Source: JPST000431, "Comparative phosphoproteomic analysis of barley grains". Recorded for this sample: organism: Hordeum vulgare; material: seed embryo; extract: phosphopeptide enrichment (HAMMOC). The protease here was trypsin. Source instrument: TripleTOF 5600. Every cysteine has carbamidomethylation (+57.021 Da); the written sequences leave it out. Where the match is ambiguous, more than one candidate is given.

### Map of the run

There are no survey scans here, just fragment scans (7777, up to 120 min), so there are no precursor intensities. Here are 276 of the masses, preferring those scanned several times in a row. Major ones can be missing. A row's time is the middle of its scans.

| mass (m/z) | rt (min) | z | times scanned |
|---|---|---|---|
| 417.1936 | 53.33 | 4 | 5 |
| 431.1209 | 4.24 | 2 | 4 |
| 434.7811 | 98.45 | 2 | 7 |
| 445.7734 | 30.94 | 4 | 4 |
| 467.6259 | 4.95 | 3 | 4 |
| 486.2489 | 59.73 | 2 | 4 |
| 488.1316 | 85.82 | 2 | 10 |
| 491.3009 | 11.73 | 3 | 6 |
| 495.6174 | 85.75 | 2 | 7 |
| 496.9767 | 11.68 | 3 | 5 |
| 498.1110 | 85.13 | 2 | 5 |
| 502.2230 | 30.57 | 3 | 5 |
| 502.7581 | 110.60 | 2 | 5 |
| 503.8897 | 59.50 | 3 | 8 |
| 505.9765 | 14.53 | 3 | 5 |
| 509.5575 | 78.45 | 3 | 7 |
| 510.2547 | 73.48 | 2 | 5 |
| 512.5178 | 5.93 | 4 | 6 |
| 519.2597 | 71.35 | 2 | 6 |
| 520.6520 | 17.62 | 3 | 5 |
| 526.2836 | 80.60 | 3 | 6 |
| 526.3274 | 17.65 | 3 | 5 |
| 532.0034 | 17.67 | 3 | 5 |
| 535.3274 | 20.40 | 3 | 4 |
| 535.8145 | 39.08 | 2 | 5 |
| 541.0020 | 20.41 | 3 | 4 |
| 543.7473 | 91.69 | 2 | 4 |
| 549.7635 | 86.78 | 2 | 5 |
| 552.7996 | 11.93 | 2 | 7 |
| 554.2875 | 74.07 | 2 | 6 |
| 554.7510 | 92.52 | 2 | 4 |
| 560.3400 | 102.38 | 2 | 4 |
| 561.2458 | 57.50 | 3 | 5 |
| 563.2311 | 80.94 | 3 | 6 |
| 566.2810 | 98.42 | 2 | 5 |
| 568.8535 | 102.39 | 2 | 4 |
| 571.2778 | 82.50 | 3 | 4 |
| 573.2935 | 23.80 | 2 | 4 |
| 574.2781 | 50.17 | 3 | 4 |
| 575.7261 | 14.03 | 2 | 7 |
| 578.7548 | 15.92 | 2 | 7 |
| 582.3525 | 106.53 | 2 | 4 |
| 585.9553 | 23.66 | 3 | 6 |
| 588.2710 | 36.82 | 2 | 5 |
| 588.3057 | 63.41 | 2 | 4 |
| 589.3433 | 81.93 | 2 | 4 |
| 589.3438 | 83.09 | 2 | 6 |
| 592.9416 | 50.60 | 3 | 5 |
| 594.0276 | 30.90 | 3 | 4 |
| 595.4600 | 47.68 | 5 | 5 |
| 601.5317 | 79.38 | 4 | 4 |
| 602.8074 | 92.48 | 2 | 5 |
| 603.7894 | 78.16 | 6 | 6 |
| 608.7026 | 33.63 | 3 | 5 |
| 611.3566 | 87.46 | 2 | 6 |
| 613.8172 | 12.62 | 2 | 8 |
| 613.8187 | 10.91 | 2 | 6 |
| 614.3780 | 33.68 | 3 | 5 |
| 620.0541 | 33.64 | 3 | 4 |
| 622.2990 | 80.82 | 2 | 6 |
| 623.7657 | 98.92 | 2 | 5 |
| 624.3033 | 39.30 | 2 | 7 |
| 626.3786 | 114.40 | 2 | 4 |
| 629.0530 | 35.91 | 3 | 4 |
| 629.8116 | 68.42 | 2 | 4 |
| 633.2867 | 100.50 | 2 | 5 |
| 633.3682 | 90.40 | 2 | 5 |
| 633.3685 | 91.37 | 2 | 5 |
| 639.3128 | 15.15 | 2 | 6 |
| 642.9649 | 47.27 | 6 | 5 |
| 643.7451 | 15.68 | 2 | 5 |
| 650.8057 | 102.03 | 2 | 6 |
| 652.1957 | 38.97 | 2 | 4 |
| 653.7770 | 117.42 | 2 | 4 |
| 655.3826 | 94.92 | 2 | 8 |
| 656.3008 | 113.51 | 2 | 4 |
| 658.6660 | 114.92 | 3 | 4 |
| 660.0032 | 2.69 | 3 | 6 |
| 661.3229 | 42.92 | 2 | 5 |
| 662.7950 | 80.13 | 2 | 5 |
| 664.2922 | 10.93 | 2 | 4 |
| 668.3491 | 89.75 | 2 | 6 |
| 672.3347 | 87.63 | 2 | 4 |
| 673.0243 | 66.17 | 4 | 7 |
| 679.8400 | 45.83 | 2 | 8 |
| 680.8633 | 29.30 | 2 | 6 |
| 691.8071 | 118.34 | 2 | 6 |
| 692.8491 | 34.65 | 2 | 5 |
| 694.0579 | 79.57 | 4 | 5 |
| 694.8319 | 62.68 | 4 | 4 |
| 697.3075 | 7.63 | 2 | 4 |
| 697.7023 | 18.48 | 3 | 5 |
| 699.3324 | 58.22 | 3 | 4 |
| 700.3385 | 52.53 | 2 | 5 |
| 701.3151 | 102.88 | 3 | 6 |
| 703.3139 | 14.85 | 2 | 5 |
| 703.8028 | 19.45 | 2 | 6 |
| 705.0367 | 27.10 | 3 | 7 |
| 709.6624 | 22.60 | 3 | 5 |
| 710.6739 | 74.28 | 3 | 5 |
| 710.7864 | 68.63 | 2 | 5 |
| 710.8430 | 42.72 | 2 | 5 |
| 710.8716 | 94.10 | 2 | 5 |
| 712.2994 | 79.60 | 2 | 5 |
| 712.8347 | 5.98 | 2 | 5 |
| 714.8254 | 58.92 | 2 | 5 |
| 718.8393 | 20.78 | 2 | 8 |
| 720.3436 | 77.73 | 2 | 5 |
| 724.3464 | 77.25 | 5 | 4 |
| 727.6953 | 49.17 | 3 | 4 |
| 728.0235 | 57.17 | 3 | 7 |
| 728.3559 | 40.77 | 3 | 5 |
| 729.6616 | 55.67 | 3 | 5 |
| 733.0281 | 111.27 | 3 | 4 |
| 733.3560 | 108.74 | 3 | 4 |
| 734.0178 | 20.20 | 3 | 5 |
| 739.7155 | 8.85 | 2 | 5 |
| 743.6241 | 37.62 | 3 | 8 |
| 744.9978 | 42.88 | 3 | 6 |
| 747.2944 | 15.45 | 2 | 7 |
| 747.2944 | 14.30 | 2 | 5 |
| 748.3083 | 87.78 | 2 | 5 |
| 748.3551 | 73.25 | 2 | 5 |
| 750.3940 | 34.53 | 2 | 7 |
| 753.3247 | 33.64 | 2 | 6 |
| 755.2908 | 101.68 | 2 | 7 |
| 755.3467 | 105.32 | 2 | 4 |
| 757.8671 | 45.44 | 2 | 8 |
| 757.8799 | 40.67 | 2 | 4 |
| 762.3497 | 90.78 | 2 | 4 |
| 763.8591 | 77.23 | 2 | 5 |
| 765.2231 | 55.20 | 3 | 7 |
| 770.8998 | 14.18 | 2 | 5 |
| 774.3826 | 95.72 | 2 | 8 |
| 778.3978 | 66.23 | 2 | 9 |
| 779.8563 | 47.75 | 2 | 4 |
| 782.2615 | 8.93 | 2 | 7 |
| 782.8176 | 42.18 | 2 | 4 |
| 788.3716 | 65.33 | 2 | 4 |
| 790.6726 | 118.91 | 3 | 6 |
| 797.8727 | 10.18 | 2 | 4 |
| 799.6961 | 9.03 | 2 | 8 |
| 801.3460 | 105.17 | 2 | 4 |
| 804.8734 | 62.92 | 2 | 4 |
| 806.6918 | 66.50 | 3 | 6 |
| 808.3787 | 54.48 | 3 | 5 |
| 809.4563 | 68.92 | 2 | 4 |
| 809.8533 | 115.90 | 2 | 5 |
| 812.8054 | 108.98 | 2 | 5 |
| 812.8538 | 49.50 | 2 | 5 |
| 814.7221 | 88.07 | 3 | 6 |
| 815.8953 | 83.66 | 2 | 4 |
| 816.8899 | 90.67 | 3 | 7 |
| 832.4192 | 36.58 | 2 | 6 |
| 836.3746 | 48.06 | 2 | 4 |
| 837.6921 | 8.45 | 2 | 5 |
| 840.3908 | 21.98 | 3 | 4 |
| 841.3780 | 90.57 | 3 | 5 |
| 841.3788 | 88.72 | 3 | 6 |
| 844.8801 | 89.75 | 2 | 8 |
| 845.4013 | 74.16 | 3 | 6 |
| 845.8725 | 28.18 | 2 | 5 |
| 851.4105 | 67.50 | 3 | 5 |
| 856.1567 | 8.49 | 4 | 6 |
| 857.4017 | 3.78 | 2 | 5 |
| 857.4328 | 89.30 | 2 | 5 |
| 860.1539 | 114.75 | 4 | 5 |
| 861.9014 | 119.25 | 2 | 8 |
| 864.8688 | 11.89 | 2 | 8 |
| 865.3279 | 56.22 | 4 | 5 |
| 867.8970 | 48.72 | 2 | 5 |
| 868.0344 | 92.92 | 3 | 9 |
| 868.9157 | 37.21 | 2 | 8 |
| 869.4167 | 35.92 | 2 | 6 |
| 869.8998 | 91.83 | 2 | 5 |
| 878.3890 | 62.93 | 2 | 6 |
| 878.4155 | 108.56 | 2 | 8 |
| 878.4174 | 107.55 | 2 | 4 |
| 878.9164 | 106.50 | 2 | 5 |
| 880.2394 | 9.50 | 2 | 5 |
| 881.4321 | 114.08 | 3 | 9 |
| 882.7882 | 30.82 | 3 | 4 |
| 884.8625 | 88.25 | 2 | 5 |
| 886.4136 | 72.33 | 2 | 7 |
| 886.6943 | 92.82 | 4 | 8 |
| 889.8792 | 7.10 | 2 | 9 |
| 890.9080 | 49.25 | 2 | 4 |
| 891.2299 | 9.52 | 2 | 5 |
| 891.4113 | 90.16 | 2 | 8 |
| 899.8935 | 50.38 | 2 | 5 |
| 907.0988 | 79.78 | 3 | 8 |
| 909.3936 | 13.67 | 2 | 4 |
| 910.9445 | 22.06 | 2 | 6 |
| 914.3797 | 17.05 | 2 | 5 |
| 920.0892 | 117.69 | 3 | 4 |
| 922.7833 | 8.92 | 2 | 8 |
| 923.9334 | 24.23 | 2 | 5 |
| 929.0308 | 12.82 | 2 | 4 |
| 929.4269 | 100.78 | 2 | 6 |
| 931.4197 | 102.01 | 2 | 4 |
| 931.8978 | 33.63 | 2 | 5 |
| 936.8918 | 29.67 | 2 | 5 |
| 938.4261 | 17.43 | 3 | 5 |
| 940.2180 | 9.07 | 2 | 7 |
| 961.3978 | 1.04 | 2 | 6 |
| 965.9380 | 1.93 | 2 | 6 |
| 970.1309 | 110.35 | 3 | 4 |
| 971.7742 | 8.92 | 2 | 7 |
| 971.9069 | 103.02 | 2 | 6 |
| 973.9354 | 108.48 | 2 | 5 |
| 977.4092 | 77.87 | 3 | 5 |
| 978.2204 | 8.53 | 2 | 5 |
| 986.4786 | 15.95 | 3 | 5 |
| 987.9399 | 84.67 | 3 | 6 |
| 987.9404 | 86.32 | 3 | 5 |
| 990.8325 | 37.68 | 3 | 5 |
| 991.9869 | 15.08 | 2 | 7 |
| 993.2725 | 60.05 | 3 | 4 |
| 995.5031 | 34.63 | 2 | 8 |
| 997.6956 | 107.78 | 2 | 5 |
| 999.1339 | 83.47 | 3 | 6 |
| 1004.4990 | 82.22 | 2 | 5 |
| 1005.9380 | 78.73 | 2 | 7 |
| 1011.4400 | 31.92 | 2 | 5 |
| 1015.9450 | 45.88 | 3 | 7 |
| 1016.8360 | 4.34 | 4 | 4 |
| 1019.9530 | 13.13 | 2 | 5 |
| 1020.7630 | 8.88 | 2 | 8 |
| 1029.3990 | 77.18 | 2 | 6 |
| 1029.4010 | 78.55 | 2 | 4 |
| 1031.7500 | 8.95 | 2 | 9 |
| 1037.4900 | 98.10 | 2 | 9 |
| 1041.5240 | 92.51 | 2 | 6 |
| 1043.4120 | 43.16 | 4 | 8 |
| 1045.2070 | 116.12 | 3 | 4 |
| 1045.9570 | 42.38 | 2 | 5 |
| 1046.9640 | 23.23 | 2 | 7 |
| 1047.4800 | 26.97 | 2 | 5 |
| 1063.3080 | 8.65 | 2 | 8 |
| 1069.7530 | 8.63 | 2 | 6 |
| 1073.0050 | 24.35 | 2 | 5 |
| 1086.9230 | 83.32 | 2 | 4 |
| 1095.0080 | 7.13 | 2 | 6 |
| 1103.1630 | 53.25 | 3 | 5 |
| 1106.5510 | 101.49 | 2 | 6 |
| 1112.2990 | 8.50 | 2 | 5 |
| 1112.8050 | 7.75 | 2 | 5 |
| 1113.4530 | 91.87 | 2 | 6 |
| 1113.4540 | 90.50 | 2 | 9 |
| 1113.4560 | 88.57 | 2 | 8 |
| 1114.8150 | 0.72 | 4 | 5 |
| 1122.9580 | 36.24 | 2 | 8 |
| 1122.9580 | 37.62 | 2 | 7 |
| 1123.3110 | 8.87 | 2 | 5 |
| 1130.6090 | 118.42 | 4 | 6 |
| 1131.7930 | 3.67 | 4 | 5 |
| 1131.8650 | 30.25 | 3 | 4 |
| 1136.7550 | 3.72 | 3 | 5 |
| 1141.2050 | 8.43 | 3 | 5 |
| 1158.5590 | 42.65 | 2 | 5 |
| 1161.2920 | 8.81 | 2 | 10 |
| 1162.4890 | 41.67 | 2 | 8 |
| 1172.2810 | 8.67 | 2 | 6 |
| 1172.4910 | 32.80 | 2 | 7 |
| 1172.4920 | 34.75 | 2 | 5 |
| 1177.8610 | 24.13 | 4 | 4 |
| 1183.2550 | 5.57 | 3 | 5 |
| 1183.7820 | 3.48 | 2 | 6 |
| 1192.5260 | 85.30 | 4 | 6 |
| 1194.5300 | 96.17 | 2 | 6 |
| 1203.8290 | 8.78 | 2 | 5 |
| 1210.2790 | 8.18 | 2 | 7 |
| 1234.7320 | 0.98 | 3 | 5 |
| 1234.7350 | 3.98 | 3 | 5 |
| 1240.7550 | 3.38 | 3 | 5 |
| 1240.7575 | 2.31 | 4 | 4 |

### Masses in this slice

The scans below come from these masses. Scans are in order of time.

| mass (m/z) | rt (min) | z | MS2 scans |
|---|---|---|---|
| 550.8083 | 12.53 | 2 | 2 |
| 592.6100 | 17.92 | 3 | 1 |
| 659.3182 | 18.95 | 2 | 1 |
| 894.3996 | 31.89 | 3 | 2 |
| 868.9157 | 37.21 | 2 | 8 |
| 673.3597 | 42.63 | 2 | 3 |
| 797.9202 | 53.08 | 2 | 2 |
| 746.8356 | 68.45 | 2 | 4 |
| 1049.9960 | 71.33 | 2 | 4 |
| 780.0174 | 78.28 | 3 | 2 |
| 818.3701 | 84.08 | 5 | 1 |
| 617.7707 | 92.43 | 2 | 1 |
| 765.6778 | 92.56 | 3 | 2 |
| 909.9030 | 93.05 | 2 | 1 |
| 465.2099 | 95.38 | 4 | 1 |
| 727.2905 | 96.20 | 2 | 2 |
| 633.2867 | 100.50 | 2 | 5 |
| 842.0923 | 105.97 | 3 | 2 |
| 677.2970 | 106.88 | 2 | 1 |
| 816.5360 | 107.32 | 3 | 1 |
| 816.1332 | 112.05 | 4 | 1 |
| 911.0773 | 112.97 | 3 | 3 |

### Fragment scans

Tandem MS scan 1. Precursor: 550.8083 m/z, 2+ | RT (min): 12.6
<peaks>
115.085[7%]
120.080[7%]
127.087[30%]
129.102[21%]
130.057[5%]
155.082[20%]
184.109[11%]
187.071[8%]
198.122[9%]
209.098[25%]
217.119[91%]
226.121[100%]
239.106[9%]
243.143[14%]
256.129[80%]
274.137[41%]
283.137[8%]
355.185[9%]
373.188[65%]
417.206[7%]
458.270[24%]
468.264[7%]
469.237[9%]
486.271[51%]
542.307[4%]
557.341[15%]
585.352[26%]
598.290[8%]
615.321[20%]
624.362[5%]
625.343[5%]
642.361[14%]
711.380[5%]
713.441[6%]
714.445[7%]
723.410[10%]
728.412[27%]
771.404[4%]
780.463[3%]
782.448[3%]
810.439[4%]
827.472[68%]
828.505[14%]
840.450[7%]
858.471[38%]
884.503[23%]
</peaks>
Fragment matches:
ion	m/z
immonium F	120.080
int GP-CO	127.087
int GP	155.082
y2	217.119
b2-NH3	226.121
b2	243.143
y3-H2O	256.129
y3	274.137
int PQF	373.188
b4	468.264
int PQFL	486.271
b5-NH3	598.290
b5	615.321
int PQFLVG	642.361
b6-NH3	711.380
b6	728.412
b7-NH3	810.439
b7	827.472
y8-H2O	840.450
y8	858.471
b8	884.503
Proposed peptide: NKPQFLVGPT (0.99)

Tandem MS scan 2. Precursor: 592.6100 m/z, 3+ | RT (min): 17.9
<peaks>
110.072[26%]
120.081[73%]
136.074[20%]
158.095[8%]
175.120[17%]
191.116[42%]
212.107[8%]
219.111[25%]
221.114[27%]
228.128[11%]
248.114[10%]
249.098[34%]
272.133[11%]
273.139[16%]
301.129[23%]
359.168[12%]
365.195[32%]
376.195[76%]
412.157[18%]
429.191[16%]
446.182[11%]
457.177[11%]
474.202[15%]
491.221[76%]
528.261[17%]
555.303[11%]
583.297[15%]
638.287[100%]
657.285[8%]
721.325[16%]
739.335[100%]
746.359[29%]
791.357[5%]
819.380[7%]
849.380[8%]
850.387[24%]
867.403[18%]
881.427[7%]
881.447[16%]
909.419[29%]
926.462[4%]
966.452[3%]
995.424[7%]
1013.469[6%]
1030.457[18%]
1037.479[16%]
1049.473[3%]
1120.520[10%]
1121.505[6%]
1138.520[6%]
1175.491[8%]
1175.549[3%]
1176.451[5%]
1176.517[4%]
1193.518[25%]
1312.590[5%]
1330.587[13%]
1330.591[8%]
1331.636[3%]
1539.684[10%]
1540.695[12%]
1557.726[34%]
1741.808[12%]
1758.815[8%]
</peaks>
Fragment matches:
ion	m/z
immonium H	110.072
immonium F	120.081
immonium Y	136.074
y1-NH3	158.095
y1	175.120
a2	191.116
b2	219.111
y2-NH3	272.133
int HY	301.129
y3-NH3	359.168
int VQH	365.195
y3	376.195
y4-NH3	474.202
y4	491.221
a5	555.303
b5	583.297
y5	638.287
y10-NH3^2	657.285
y6-H2O	721.325
y6	739.335
b6	746.359
y7-H2O	849.380
y7	867.403
a7	881.427
b7	909.419
y8	1030.457
b8	1037.479
b9-H2O	1120.520
b9-NH3	1121.505
b9	1138.520
y9-H2O	1175.491
y9-NH3	1176.517
y9	1193.518
y10-H2O	1312.590
y10	1330.587
y12-H2O	1539.684
y12-NH3	1540.695
y12	1557.726
Proposed peptide: AFVQHYYQTFDSNR (0.99)

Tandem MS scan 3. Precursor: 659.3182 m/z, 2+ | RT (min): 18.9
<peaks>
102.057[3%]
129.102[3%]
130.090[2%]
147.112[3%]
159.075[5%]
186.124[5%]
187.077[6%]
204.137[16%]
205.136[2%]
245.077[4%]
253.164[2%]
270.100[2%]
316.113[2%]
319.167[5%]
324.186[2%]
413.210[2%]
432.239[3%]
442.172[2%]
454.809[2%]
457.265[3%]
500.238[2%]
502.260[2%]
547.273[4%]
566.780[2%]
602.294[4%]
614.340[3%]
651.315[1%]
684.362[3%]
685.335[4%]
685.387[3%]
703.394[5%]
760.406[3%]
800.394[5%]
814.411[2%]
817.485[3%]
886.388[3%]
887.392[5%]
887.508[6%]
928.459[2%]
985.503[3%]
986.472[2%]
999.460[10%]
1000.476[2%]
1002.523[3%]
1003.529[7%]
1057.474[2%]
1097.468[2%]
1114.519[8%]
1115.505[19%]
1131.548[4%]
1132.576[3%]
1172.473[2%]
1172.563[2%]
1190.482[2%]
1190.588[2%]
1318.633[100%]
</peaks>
Fragment matches:
ion	m/z
y1-H2O	129.102
y1	147.112
a2	159.075
y2-H2O	186.124
y2	204.137
b3	316.113
y3	319.167
y4	432.239
b9^2	500.238
y5	547.273
b8	886.388
y8	887.508
y9-NH3	985.503
b9	999.460
y9	1002.523
b10-NH3	1097.468
b10	1114.519
y10	1131.548
Proposed peptide: DAEDALRDLDGK (0.50); alternatively DAEDAIRDLDGK (0.50)
The sequence fits with Ile and with Leu.

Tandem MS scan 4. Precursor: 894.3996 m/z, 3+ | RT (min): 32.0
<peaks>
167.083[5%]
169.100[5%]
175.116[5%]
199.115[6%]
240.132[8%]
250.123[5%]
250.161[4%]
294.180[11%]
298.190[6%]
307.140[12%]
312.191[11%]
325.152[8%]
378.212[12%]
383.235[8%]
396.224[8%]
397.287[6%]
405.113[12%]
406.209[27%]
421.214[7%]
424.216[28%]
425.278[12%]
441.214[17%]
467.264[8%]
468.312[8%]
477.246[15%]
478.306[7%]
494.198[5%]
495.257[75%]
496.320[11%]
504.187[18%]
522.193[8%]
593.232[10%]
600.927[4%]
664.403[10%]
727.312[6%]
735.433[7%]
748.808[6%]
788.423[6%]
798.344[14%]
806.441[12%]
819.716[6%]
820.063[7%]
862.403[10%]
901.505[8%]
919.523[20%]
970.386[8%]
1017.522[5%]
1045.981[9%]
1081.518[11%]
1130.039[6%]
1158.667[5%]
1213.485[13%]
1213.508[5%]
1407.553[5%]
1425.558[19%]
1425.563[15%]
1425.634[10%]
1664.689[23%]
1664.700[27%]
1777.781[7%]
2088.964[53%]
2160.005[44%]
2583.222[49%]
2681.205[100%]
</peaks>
Fragment matches:
ion	m/z
y1	175.116
int PAA	240.132
int PTL-H2O	294.180
y5^2	307.140
int PTL	312.191
b4-H3PO4	325.152
b4-H2O	405.113
b5-H3PO4	424.216
int PTLL	425.278
y3	441.214
a5	494.198
b6-H3PO4	495.257
b5-H2O	504.187
b5	522.193
b6	593.232
y6	727.312
y15^2	748.808
y7	798.344
b9-H3PO4	806.441
b10-H3PO4	919.523
y9	970.386
y23^2	1130.039
b13-H3PO4	1158.667
y12	1213.485
y14-H2O	1407.553
y14	1425.563
y17	1664.689
y18	1777.781
y21	2088.964
y22	2160.005
Proposed peptide: GS[+79.9663]PTVAPTLLPAAPDGGEGDANGDHER (0.98)

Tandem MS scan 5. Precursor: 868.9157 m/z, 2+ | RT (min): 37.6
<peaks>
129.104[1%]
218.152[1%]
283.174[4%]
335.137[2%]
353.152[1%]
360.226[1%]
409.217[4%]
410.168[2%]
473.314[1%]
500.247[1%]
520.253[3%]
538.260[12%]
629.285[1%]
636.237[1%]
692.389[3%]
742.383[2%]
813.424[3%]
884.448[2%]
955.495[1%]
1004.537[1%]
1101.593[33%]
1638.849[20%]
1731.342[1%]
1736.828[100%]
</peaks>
Fragment matches: no ion series assigned
Proposed peptide: unassigned

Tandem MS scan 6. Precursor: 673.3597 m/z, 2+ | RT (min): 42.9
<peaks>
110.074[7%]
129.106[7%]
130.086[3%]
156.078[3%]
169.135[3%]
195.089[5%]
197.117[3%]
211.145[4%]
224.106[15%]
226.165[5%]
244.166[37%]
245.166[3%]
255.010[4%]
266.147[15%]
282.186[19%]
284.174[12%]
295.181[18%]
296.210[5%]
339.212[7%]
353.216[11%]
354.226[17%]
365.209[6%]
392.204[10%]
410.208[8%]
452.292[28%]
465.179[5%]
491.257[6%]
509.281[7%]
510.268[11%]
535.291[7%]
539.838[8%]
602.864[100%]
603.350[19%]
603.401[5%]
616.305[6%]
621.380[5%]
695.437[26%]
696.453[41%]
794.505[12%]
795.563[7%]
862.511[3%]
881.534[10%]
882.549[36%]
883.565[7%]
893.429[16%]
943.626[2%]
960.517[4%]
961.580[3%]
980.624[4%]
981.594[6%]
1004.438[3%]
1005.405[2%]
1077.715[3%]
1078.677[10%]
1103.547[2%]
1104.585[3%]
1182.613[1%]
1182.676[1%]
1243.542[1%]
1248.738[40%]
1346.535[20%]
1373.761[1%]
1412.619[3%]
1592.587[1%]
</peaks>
Fragment matches:
ion	m/z
y1-NH3	130.086
y2	244.166
b4	465.179
y7	695.437
y8	794.505
y9	881.534
y10	980.624
Proposed peptide: TS[+79.9663]PVSVPLAAVPK (0.45); alternatively T[+79.9663]SPVSVPLAAVPK (0.40)
Too few site-determining ions to place the modification firmly.

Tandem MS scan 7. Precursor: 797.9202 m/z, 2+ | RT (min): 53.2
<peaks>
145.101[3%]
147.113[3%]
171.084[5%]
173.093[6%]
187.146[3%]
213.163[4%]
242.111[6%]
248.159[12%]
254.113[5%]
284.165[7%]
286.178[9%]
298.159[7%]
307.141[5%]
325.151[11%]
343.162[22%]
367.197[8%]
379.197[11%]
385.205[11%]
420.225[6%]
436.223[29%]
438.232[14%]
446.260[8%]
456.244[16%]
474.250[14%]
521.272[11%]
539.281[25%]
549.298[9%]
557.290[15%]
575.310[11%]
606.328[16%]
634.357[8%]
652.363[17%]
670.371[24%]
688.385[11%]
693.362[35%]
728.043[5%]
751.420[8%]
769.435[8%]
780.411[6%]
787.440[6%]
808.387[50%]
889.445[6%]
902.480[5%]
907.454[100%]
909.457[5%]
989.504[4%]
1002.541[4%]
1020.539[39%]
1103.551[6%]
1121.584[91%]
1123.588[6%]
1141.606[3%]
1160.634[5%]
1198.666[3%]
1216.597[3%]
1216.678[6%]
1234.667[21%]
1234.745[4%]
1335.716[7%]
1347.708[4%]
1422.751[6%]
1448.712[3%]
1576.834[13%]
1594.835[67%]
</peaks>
Fragment matches:
ion	m/z
y1	147.113
b2	173.093
b3-H2O	242.111
y2	248.159
b4-H2O	343.162
y3	379.197
y4	436.223
a5	446.260
b5-H2O	456.244
b5	474.250
y5	549.298
b6-H2O	557.290
b6	575.310
y6	606.328
b7-H2O	670.371
b7	688.385
y7	693.362
b8-H2O	769.435
y8	808.387
y9-H2O	889.445
b9	902.480
y9	907.454
b10	989.504
y10-H2O	1002.541
y10	1020.539
y11	1121.584
b12-H2O	1141.606
y12-H2O	1216.678
y12	1234.667
y13	1335.716
y14	1422.751
b15	1448.712
parent	1594.835
Proposed peptide: ATSTLTIVDSGIGMTK (0.99)

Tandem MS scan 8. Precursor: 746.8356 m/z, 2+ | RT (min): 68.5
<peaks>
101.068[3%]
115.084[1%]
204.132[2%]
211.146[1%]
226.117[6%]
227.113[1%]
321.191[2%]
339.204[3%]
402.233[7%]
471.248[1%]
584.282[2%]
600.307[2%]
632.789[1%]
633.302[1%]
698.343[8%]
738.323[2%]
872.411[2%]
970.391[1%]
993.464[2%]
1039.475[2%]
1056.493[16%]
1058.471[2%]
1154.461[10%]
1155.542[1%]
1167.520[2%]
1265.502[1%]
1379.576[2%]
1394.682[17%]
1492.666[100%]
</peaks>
Fragment matches:
ion	m/z
y2	204.132
b2	211.146
b3-H2O	321.191
b3	339.204
y4	402.233
y5-H3PO4	471.248
y6-H3PO4	600.307
parent-NH3^2	738.323
y9-H3PO4	872.411
y9	970.391
b10-H3PO4	993.464
y11-H3PO4	1056.493
y11	1154.461
y12-NH3	1265.502
y13	1379.576
parent	1492.666
Proposed peptide: IPQPSSGQES[+79.9663]PTGK (0.90); alternatively IPQPSS[+79.9663]GQESPTGK (0.05)
Too few site-determining ions to place the modification firmly.

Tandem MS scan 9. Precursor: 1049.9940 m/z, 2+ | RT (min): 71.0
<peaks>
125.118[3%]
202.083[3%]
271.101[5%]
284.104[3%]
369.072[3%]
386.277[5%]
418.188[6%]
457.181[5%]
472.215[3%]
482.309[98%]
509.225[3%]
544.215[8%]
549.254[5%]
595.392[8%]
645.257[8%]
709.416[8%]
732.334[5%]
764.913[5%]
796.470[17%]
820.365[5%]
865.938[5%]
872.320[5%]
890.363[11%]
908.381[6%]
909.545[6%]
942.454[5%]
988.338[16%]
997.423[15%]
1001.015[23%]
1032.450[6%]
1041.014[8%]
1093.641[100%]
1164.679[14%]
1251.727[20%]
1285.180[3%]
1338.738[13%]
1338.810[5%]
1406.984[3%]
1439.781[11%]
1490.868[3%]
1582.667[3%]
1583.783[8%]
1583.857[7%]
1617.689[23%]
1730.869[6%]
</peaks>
Fragment matches:
ion	m/z
b2	202.083
b3-H3PO4	271.101
y4	482.309
y5	595.392
y7	796.470
b10-H3PO4	908.381
y8	909.545
b10-H2O	988.338
parent-H3PO4^2	1001.015
y10	1093.641
y11	1164.679
y12	1251.727
y13	1338.738
y14	1439.781
y16	1583.857
b16	1617.689
Proposed peptide: NSS[+79.9663]FGSTSSAPSLSNLPPIR (0.85); alternatively NS[+79.9663]SFGSTSSAPSLSNLPPIR (0.05)
Too few site-determining ions to place the modification firmly.

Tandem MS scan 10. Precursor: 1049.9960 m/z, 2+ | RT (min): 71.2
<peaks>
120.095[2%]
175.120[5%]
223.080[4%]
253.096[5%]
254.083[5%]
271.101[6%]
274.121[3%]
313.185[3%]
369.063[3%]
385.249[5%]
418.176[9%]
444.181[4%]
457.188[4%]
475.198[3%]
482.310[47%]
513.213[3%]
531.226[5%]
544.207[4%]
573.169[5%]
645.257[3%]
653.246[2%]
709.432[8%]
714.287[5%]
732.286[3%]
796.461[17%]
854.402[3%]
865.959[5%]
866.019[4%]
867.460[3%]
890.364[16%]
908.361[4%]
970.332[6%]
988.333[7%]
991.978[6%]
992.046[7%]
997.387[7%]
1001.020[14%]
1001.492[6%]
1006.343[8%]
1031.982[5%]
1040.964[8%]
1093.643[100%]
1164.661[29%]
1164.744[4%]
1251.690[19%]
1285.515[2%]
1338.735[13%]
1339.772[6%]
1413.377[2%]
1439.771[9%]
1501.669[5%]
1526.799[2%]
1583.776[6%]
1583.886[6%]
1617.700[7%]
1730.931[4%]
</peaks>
Same precursor as scan 9 and at about the same time. Recurring here: that scan's b16, y4, y7, y10, y11, y13 and y14.
Fragment matches:
ion	m/z
y1	175.120
b3-H3PO4	271.101
y3	385.249
b4-H3PO4	418.176
b5-H3PO4	475.198
y4	482.310
b5	573.169
y6	709.432
y7	796.461
y17^2	865.959
b10-H3PO4	908.361
b10-H2O	988.333
parent-H3PO4^2	1001.020
b10	1006.343
y10	1093.643
y11	1164.661
y12	1251.690
b13-H2O	1285.515
y13	1338.735
y14	1439.771
y15	1526.799
b16	1617.700
y17	1730.931
Proposed peptide: NSS[+79.9663]FGSTSSAPSLSNLPPIR (0.60); alternatively NS[+79.9663]SFGSTSSAPSLSNLPPIR (0.40)
Too few site-determining ions to place the modification firmly.

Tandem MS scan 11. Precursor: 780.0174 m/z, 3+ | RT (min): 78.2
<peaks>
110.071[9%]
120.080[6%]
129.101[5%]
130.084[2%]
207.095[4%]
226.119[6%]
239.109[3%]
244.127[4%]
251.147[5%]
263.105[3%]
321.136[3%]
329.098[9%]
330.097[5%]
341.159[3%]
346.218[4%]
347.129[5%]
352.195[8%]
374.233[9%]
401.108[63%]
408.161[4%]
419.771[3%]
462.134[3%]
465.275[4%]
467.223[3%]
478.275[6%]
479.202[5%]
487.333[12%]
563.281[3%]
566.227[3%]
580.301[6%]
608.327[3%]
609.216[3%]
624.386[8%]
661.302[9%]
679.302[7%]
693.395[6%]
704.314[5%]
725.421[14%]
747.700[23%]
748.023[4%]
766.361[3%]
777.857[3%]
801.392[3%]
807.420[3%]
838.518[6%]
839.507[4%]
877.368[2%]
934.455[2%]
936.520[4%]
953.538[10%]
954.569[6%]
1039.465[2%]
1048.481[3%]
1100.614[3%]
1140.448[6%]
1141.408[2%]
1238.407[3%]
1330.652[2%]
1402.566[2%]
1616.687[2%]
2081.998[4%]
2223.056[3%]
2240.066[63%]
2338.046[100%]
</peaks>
Fragment matches:
ion	m/z
immonium H	110.071
immonium F	120.080
y1-H2O	129.101
y1-NH3	130.084
y2-NH3	244.127
y3	374.233
int DLTH	467.223
b5-H3PO4	479.202
y4	487.333
b6-H3PO4	566.227
y10^2	608.327
y5	624.386
y6	725.421
b8-H3PO4	766.361
y7	838.518
b17-H3PO4^2	877.368
y8-NH3	936.520
y8	953.538
b19^2	1039.465
y9	1100.614
b12-H3PO4	1140.448
y11	1330.652
b14-H3PO4	1402.566
b16-H3PO4	1616.687
y19-H2O	2081.998
parent	2338.046
Proposed peptide: S[+79.9663]ASHNSLSGSDDFDLTHLLNK (0.50); alternatively SAS[+79.9663]HNSLSGSDDFDLTHLLNK (0.25); alternatively SASHNSLSGS[+79.9663]DDFDLTHLLNK (0.10); alternatively SASHNS[+79.9663]LSGSDDFDLTHLLNK (0.05)
Too few site-determining ions to place the modification firmly.

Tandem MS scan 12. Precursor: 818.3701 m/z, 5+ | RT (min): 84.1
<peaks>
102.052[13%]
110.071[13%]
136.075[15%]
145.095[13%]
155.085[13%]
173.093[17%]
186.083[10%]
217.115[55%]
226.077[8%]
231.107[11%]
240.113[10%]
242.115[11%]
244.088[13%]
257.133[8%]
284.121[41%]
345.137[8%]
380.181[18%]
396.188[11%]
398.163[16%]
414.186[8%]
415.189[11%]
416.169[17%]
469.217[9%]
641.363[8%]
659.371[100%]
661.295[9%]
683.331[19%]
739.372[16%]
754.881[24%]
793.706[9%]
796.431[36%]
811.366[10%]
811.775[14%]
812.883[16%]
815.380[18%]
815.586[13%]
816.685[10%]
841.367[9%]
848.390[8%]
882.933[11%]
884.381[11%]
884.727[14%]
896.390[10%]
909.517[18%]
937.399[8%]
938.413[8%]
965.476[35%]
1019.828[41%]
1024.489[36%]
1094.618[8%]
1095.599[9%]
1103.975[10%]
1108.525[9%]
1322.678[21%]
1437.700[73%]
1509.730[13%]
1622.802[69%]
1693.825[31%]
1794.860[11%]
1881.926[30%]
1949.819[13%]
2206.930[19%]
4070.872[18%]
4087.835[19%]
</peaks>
Fragment matches:
ion	m/z
immonium H	110.071
a2	145.095
b2	173.093
b3-H2O	284.121
b4-H2O	398.163
y7-H2O	641.363
y7	659.371
y15^2	754.881
y8	796.431
b9	884.381
y9	909.517
b10-H2O	937.399
b21^2	1103.975
y13	1322.678
y14	1437.700
y16	1622.802
y17	1693.825
y18	1794.860
y19	1881.926
b19	1949.819
b21	2206.930
parent	4087.835
Proposed peptide: ATENPADNAAHKDDQGNAEEQSTANADNNGQIHPGASTVK (0.90)

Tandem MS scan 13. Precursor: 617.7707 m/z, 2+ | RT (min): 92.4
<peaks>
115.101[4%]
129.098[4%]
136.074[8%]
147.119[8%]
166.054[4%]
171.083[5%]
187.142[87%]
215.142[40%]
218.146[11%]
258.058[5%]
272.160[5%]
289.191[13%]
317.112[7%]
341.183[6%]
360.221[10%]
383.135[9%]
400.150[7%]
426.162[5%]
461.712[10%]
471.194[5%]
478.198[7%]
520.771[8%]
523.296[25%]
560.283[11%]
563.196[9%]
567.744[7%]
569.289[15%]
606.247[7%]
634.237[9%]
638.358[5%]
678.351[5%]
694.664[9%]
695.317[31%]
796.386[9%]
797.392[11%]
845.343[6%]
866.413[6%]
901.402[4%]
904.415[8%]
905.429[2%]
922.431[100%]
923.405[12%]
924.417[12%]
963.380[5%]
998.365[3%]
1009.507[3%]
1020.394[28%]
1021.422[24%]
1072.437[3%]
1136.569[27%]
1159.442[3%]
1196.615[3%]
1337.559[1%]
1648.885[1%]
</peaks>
Fragment matches:
ion	m/z
immonium Y	136.074
a2	187.142
b2	215.142
y2	218.146
b3	272.160
y3	289.191
b4-H3PO4	341.183
y4	360.221
y10-H3PO4^2	461.712
y5	523.296
y8	796.386
y10-H3PO4	922.431
y9	963.380
y10	1020.394
Proposed peptide: TLGS[+79.9663]TGDYAAAK (0.98)

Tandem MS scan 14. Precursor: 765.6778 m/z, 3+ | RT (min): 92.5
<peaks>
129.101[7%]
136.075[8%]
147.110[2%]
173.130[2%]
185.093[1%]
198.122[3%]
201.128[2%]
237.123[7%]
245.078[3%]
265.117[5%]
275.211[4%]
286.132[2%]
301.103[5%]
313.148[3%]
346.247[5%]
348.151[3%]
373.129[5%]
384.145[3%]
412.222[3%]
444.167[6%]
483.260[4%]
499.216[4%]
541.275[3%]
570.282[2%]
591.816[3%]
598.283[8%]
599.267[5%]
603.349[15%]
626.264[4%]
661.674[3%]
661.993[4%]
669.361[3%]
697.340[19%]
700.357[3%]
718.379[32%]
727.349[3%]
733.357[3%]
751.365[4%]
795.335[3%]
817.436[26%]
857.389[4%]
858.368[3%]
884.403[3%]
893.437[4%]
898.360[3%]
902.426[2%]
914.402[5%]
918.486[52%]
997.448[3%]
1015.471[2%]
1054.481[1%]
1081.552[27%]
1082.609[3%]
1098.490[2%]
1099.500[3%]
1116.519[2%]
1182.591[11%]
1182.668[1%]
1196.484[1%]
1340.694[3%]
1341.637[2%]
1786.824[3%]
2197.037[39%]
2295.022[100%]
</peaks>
Fragment matches:
ion	m/z
immonium Y	136.075
y1	147.110
int DE	245.078
y2	275.211
y3	346.247
b4-H3PO4	412.222
y9^2	541.275
y10^2	591.816
b6-H3PO4	598.283
y5	603.349
b7-H3PO4	697.340
y6-H2O	700.357
y6	718.379
b7	795.335
y7	817.436
b8-H3PO4	857.389
y16-H2O^2	884.403
y16^2	893.437
b9-H3PO4	914.402
y8	918.486
b10-H3PO4	1015.471
y9	1081.552
y19^2	1098.490
b11-H3PO4	1116.519
y10	1182.591
b11-H2O	1196.484
y12	1340.694
parent	2295.022
Proposed peptide: VDS[+79.9663]KGEVCGTTYTVDEQAKK (0.99)

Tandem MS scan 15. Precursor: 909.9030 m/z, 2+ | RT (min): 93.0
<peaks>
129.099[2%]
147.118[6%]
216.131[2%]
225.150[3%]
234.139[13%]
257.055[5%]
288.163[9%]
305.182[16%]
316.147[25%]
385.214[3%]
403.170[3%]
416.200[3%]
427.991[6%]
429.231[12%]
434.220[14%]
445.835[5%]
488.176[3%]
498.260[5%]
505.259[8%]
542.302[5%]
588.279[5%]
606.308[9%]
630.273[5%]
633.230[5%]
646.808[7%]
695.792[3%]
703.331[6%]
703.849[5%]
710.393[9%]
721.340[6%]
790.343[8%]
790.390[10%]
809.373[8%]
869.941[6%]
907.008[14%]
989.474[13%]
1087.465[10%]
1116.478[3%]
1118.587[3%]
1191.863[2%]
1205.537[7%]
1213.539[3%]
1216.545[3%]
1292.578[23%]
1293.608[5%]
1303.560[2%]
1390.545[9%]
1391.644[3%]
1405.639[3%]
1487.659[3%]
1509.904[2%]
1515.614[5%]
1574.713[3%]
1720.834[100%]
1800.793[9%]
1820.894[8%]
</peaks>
Fragment matches:
ion	m/z
y2-H2O	216.131
y3	305.182
b3	316.147
b4	429.231
y4	434.220
b5-H2O	498.260
y5	505.259
y6	606.308
y13-H3PO4^2	646.808
y13^2	695.792
y7-H2O	703.331
y7	721.340
y8-H3PO4	790.343
y10-H3PO4	989.474
y10	1087.465
y13-H3PO4	1292.578
y12	1303.560
b15-H3PO4	1487.659
b16-H3PO4	1574.713
Proposed peptide: SDLISSEAKS[+79.9663]DTAEASK (0.98)

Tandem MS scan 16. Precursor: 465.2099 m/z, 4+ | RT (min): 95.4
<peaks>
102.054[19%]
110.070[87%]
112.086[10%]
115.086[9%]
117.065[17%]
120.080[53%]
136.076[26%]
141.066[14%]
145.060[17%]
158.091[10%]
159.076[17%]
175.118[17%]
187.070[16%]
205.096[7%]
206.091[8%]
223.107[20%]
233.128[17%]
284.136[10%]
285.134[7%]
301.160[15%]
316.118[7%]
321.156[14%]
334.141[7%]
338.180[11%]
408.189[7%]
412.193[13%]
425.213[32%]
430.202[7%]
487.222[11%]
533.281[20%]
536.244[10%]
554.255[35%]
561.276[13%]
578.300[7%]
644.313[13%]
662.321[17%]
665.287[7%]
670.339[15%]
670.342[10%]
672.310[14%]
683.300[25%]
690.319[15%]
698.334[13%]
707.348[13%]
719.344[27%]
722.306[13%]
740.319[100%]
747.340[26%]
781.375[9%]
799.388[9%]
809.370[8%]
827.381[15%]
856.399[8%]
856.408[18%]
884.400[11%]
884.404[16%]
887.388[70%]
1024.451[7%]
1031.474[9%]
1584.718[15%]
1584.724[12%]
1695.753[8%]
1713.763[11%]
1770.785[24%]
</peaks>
Fragment matches:
ion	m/z
immonium E	102.054
immonium H	110.070
immonium R-NH3	112.086
a2	117.065
immonium F	120.080
immonium Y	136.076
b2	145.060
y1-NH3	158.091
int GE-CO	159.076
y1	175.118
int GE	187.070
int FG	205.096
int HF	285.134
int SGR	301.160
y2-NH3	321.156
int FGE	334.141
y2	338.180
y3-NH3	408.189
y3	425.213
int ESGR	430.202
y4-H2O	536.244
y4	554.255
y5-H2O	665.287
y5	683.300
y6-H2O	722.306
y6	740.319
y7	887.388
y8	1024.451
y13	1584.718
y14-H2O	1695.753
y14	1713.763
y15	1770.785
Proposed peptide: SGESGRPYHFGEESYR (0.99)

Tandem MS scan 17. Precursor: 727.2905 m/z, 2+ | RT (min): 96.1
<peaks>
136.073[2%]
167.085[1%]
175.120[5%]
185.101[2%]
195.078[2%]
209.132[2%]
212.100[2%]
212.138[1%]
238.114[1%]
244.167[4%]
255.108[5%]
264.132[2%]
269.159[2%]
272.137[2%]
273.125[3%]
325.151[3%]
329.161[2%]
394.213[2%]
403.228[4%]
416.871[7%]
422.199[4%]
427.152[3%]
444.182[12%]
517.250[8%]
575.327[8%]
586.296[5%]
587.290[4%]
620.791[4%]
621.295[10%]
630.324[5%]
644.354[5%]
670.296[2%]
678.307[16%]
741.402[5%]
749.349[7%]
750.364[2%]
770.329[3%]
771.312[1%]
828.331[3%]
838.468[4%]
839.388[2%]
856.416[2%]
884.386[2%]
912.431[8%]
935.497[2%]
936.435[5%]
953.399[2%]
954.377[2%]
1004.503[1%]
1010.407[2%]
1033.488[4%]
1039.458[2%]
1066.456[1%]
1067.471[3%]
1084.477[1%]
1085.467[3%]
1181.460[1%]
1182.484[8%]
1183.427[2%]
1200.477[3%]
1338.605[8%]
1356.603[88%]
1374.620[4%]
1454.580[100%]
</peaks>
Fragment matches:
ion	m/z
y1	175.120
b2-NH3	255.108
b2	272.137
y2-NH3	273.125
b3	329.161
y3	403.228
b4-NH3	427.152
b4	444.182
y6-H3PO4	586.296
y11-H3PO4^2	620.791
parent-H3PO4^2	678.307
y7-H3PO4	749.349
b6	770.329
y8-H3PO4	912.431
b9-H3PO4	953.399
y8	1010.407
b10-H3PO4	1066.456
y10-H3PO4	1084.477
Proposed peptide: DRGDYYGGS[+79.9663]LDR (0.99)

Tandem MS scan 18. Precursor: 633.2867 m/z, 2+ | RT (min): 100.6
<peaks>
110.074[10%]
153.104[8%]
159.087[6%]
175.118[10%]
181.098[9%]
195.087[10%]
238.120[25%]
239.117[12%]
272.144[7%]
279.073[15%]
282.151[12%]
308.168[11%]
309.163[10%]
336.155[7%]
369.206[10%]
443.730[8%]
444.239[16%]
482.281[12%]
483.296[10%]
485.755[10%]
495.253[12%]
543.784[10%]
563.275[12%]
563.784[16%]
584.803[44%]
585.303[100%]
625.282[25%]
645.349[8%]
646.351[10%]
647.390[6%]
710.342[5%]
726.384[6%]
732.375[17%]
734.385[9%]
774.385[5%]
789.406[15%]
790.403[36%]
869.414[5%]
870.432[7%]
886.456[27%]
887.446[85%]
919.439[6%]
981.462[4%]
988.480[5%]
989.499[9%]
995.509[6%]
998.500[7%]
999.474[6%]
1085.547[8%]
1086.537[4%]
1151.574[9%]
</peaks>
Fragment matches:
ion	m/z
immonium H	110.074
y1	175.118
b2-H3PO4	181.098
b2	279.073
y3	369.206
y8^2	443.730
y4	482.281
y5	645.349
y6	732.375
y7	789.406
y8-NH3	869.414
y8	886.456
Proposed peptide: T[+79.9663]PTPGSYLGHR (0.98)

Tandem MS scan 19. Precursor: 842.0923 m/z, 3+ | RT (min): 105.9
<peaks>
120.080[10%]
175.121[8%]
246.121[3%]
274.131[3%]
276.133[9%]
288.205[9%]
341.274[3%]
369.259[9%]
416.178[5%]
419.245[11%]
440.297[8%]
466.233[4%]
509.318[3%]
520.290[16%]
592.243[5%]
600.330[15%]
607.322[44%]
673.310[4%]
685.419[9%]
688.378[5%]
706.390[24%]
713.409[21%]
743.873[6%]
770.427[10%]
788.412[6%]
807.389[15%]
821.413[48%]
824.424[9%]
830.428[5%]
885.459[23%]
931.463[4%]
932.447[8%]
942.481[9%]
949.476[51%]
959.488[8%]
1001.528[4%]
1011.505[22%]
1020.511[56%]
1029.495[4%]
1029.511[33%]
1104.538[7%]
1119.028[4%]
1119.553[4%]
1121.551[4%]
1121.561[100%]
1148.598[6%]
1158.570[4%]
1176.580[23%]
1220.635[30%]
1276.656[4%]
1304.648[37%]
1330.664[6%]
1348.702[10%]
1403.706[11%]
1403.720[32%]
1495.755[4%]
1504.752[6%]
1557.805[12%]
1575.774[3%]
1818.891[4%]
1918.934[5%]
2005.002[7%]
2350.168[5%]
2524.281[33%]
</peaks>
Fragment matches:
ion	m/z
b2-NH3^2	120.080
y1	175.121
int FQ	276.133
y2	288.205
b3	369.259
int TAQD	416.178
y3	419.245
b4	440.297
y8-H2O^2	466.233
y4	520.290
b5	600.330
y5	607.322
a6	685.419
y6-H2O	688.378
y6	706.390
b6	713.409
b14-H2O^2	743.873
b7	770.427
b15^2	788.412
y7	821.413
b8	885.459
y8-H2O	931.463
y8-NH3	932.447
b9	942.481
y8	949.476
b18^2	959.488
b10-H2O	1011.505
y9	1020.511
b10	1029.511
y10-NH3	1104.538
b21^2	1119.028
y10	1121.561
b11-H2O	1158.570
b11	1176.580
y11	1220.635
b12	1304.648
y12-H2O	1330.664
y12	1348.702
b13	1403.706
y13	1495.755
b14	1504.752
b15-H2O	1557.805
b15	1575.774
b17	1818.891
b19	2005.002
b22	2350.168
Proposed peptide: RVIACIGDGSFQVTAQDVSTMLR (0.75); alternatively RVIACIGDGSFQVTAQDVSTMIR (0.25)
The sequence fits with Ile and with Leu.

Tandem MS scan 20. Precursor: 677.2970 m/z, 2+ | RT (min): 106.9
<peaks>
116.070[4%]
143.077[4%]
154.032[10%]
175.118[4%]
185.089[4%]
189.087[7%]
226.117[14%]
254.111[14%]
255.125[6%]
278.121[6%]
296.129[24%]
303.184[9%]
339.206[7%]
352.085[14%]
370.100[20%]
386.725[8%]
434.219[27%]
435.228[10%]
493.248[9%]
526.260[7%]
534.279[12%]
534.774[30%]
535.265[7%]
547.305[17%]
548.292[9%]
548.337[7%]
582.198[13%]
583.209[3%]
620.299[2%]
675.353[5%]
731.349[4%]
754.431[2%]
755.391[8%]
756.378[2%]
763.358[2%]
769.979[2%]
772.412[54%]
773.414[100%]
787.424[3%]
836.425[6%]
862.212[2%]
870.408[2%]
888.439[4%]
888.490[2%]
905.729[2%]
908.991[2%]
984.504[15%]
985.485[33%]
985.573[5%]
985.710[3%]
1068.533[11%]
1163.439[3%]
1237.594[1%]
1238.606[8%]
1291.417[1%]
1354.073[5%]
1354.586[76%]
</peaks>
Fragment matches:
ion	m/z
y1	175.118
b2	189.087
b3-H2O	352.085
b3	370.100
y3	434.219
y9-H3PO4^2	534.279
y4	547.305
y5	675.353
y6-NH3	755.391
y6	772.412
y7-NH3	870.408
y8	984.504
Proposed peptide: STT[+79.9663]PDPQLMQR (0.95)

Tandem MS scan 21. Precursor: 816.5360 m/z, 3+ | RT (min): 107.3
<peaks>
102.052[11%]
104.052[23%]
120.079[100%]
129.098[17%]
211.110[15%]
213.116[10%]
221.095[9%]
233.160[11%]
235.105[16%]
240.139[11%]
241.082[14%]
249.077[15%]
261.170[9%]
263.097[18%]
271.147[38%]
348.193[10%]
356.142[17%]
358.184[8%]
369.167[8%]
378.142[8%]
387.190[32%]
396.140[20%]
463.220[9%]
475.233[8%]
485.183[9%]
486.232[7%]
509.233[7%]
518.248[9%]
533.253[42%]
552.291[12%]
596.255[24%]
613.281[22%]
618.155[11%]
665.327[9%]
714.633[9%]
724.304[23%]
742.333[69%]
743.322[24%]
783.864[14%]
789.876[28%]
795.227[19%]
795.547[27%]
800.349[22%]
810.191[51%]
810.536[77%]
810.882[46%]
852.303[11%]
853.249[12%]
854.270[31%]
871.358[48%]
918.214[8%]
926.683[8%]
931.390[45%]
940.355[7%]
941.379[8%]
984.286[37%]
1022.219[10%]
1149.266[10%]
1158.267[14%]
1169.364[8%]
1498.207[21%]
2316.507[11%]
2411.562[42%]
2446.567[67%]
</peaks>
Fragment matches: no ion series assigned
Proposed peptide: no reliable match

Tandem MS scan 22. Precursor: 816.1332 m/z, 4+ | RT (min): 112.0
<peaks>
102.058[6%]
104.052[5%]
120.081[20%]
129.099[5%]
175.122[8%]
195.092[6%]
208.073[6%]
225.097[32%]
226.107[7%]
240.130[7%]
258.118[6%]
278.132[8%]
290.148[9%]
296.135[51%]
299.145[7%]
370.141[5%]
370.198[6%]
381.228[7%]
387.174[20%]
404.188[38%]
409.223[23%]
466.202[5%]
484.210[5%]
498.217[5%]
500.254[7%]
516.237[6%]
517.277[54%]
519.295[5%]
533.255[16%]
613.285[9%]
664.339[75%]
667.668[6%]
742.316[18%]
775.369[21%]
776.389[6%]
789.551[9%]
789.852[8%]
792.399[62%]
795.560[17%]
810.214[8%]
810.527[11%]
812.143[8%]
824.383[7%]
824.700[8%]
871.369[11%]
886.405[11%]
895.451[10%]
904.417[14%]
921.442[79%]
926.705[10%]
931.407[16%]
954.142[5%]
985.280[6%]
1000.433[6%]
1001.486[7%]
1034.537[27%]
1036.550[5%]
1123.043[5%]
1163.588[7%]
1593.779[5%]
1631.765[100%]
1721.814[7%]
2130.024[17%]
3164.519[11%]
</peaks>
Fragment matches:
ion	m/z
immonium F	120.081
y1	175.122
b2	225.097
y2	290.148
b3	296.135
y3	404.188
b4	409.223
y4-NH3	500.254
y4	517.277
y5	664.339
y6-NH3	775.369
y6	792.399
b8	895.451
y7-NH3	904.417
y7	921.442
y8	1034.537
y9	1163.588
b19-H3PO4	2130.024
Proposed peptide: SHALPFLEHVKEEELS[+79.9663]GDELEQFINDR (0.99)

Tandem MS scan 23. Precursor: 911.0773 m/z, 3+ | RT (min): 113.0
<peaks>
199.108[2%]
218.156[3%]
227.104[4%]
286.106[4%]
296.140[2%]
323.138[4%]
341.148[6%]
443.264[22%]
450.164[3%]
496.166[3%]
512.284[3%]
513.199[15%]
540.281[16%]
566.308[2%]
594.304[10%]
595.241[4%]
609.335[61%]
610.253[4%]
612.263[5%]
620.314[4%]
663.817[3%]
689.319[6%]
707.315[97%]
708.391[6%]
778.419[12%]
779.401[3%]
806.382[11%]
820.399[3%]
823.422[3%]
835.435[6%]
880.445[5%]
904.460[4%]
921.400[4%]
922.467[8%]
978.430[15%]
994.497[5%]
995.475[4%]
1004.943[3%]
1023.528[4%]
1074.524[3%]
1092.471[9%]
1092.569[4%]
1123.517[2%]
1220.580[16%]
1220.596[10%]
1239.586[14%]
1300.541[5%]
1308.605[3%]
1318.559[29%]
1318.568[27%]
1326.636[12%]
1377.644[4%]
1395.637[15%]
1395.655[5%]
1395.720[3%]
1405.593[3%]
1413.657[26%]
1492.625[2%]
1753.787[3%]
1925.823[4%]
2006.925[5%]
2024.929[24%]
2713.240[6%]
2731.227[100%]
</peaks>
Fragment matches:
ion	m/z
y10^2	620.314
y11^2	663.817
y10	1239.586
b13-H2O	1300.541
y11-H2O	1308.605
b13	1318.559
y11	1326.636
y12-H2O	1395.655
b14	1405.593
y12	1413.657
b15	1492.625
parent	2731.227
Proposed peptide: SAGRPMMSNGEAESSHCVHCSIAKK (0.60)

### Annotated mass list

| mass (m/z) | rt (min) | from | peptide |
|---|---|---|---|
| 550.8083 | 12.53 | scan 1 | NKPQFLVGPT |
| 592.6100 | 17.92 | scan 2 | AFVQHYYQTFDSNR |
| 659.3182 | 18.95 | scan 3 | DAEDALRDLDGK (I or L uncertain) |
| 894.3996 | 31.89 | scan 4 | GS[+79.9663]PTVAPTLLPAAPDGGEGDANGDHER |
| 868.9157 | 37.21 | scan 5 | no label |
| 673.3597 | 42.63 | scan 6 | TS[+79.9663]PVSVPLAAVPK (site uncertain) |
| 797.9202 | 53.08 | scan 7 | ATSTLTIVDSGIGMTK |
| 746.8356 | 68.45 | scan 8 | IPQPSSGQES[+79.9663]PTGK (site uncertain) |
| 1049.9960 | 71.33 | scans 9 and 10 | NSS[+79.9663]FGSTSSAPSLSNLPPIR (site uncertain) |
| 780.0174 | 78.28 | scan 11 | S[+79.9663]ASHNSLSGSDDFDLTHLLNK (site uncertain) |
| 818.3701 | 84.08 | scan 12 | ATENPADNAAHKDDQGNAEEQSTANADNNGQIHPGASTVK |
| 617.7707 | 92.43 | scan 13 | TLGS[+79.9663]TGDYAAAK |
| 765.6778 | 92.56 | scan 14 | VDS[+79.9663]KGEVCGTTYTVDEQAKK |
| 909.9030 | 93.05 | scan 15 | SDLISSEAKS[+79.9663]DTAEASK |
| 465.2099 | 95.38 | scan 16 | SGESGRPYHFGEESYR |
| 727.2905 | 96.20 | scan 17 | DRGDYYGGS[+79.9663]LDR |
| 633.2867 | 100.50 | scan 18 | T[+79.9663]PTPGSYLGHR |
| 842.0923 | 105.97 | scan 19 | RVIACIGDGSFQVTAQDVSTMLR (I or L uncertain) |
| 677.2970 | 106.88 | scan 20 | STT[+79.9663]PDPQLMQR |
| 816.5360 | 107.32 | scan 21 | no label |
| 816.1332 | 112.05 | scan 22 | SHALPFLEHVKEEELS[+79.9663]GDELEQFINDR |
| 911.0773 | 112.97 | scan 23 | SAGRPMMSNGEAESSHCVHCSIAKK (uncertain) |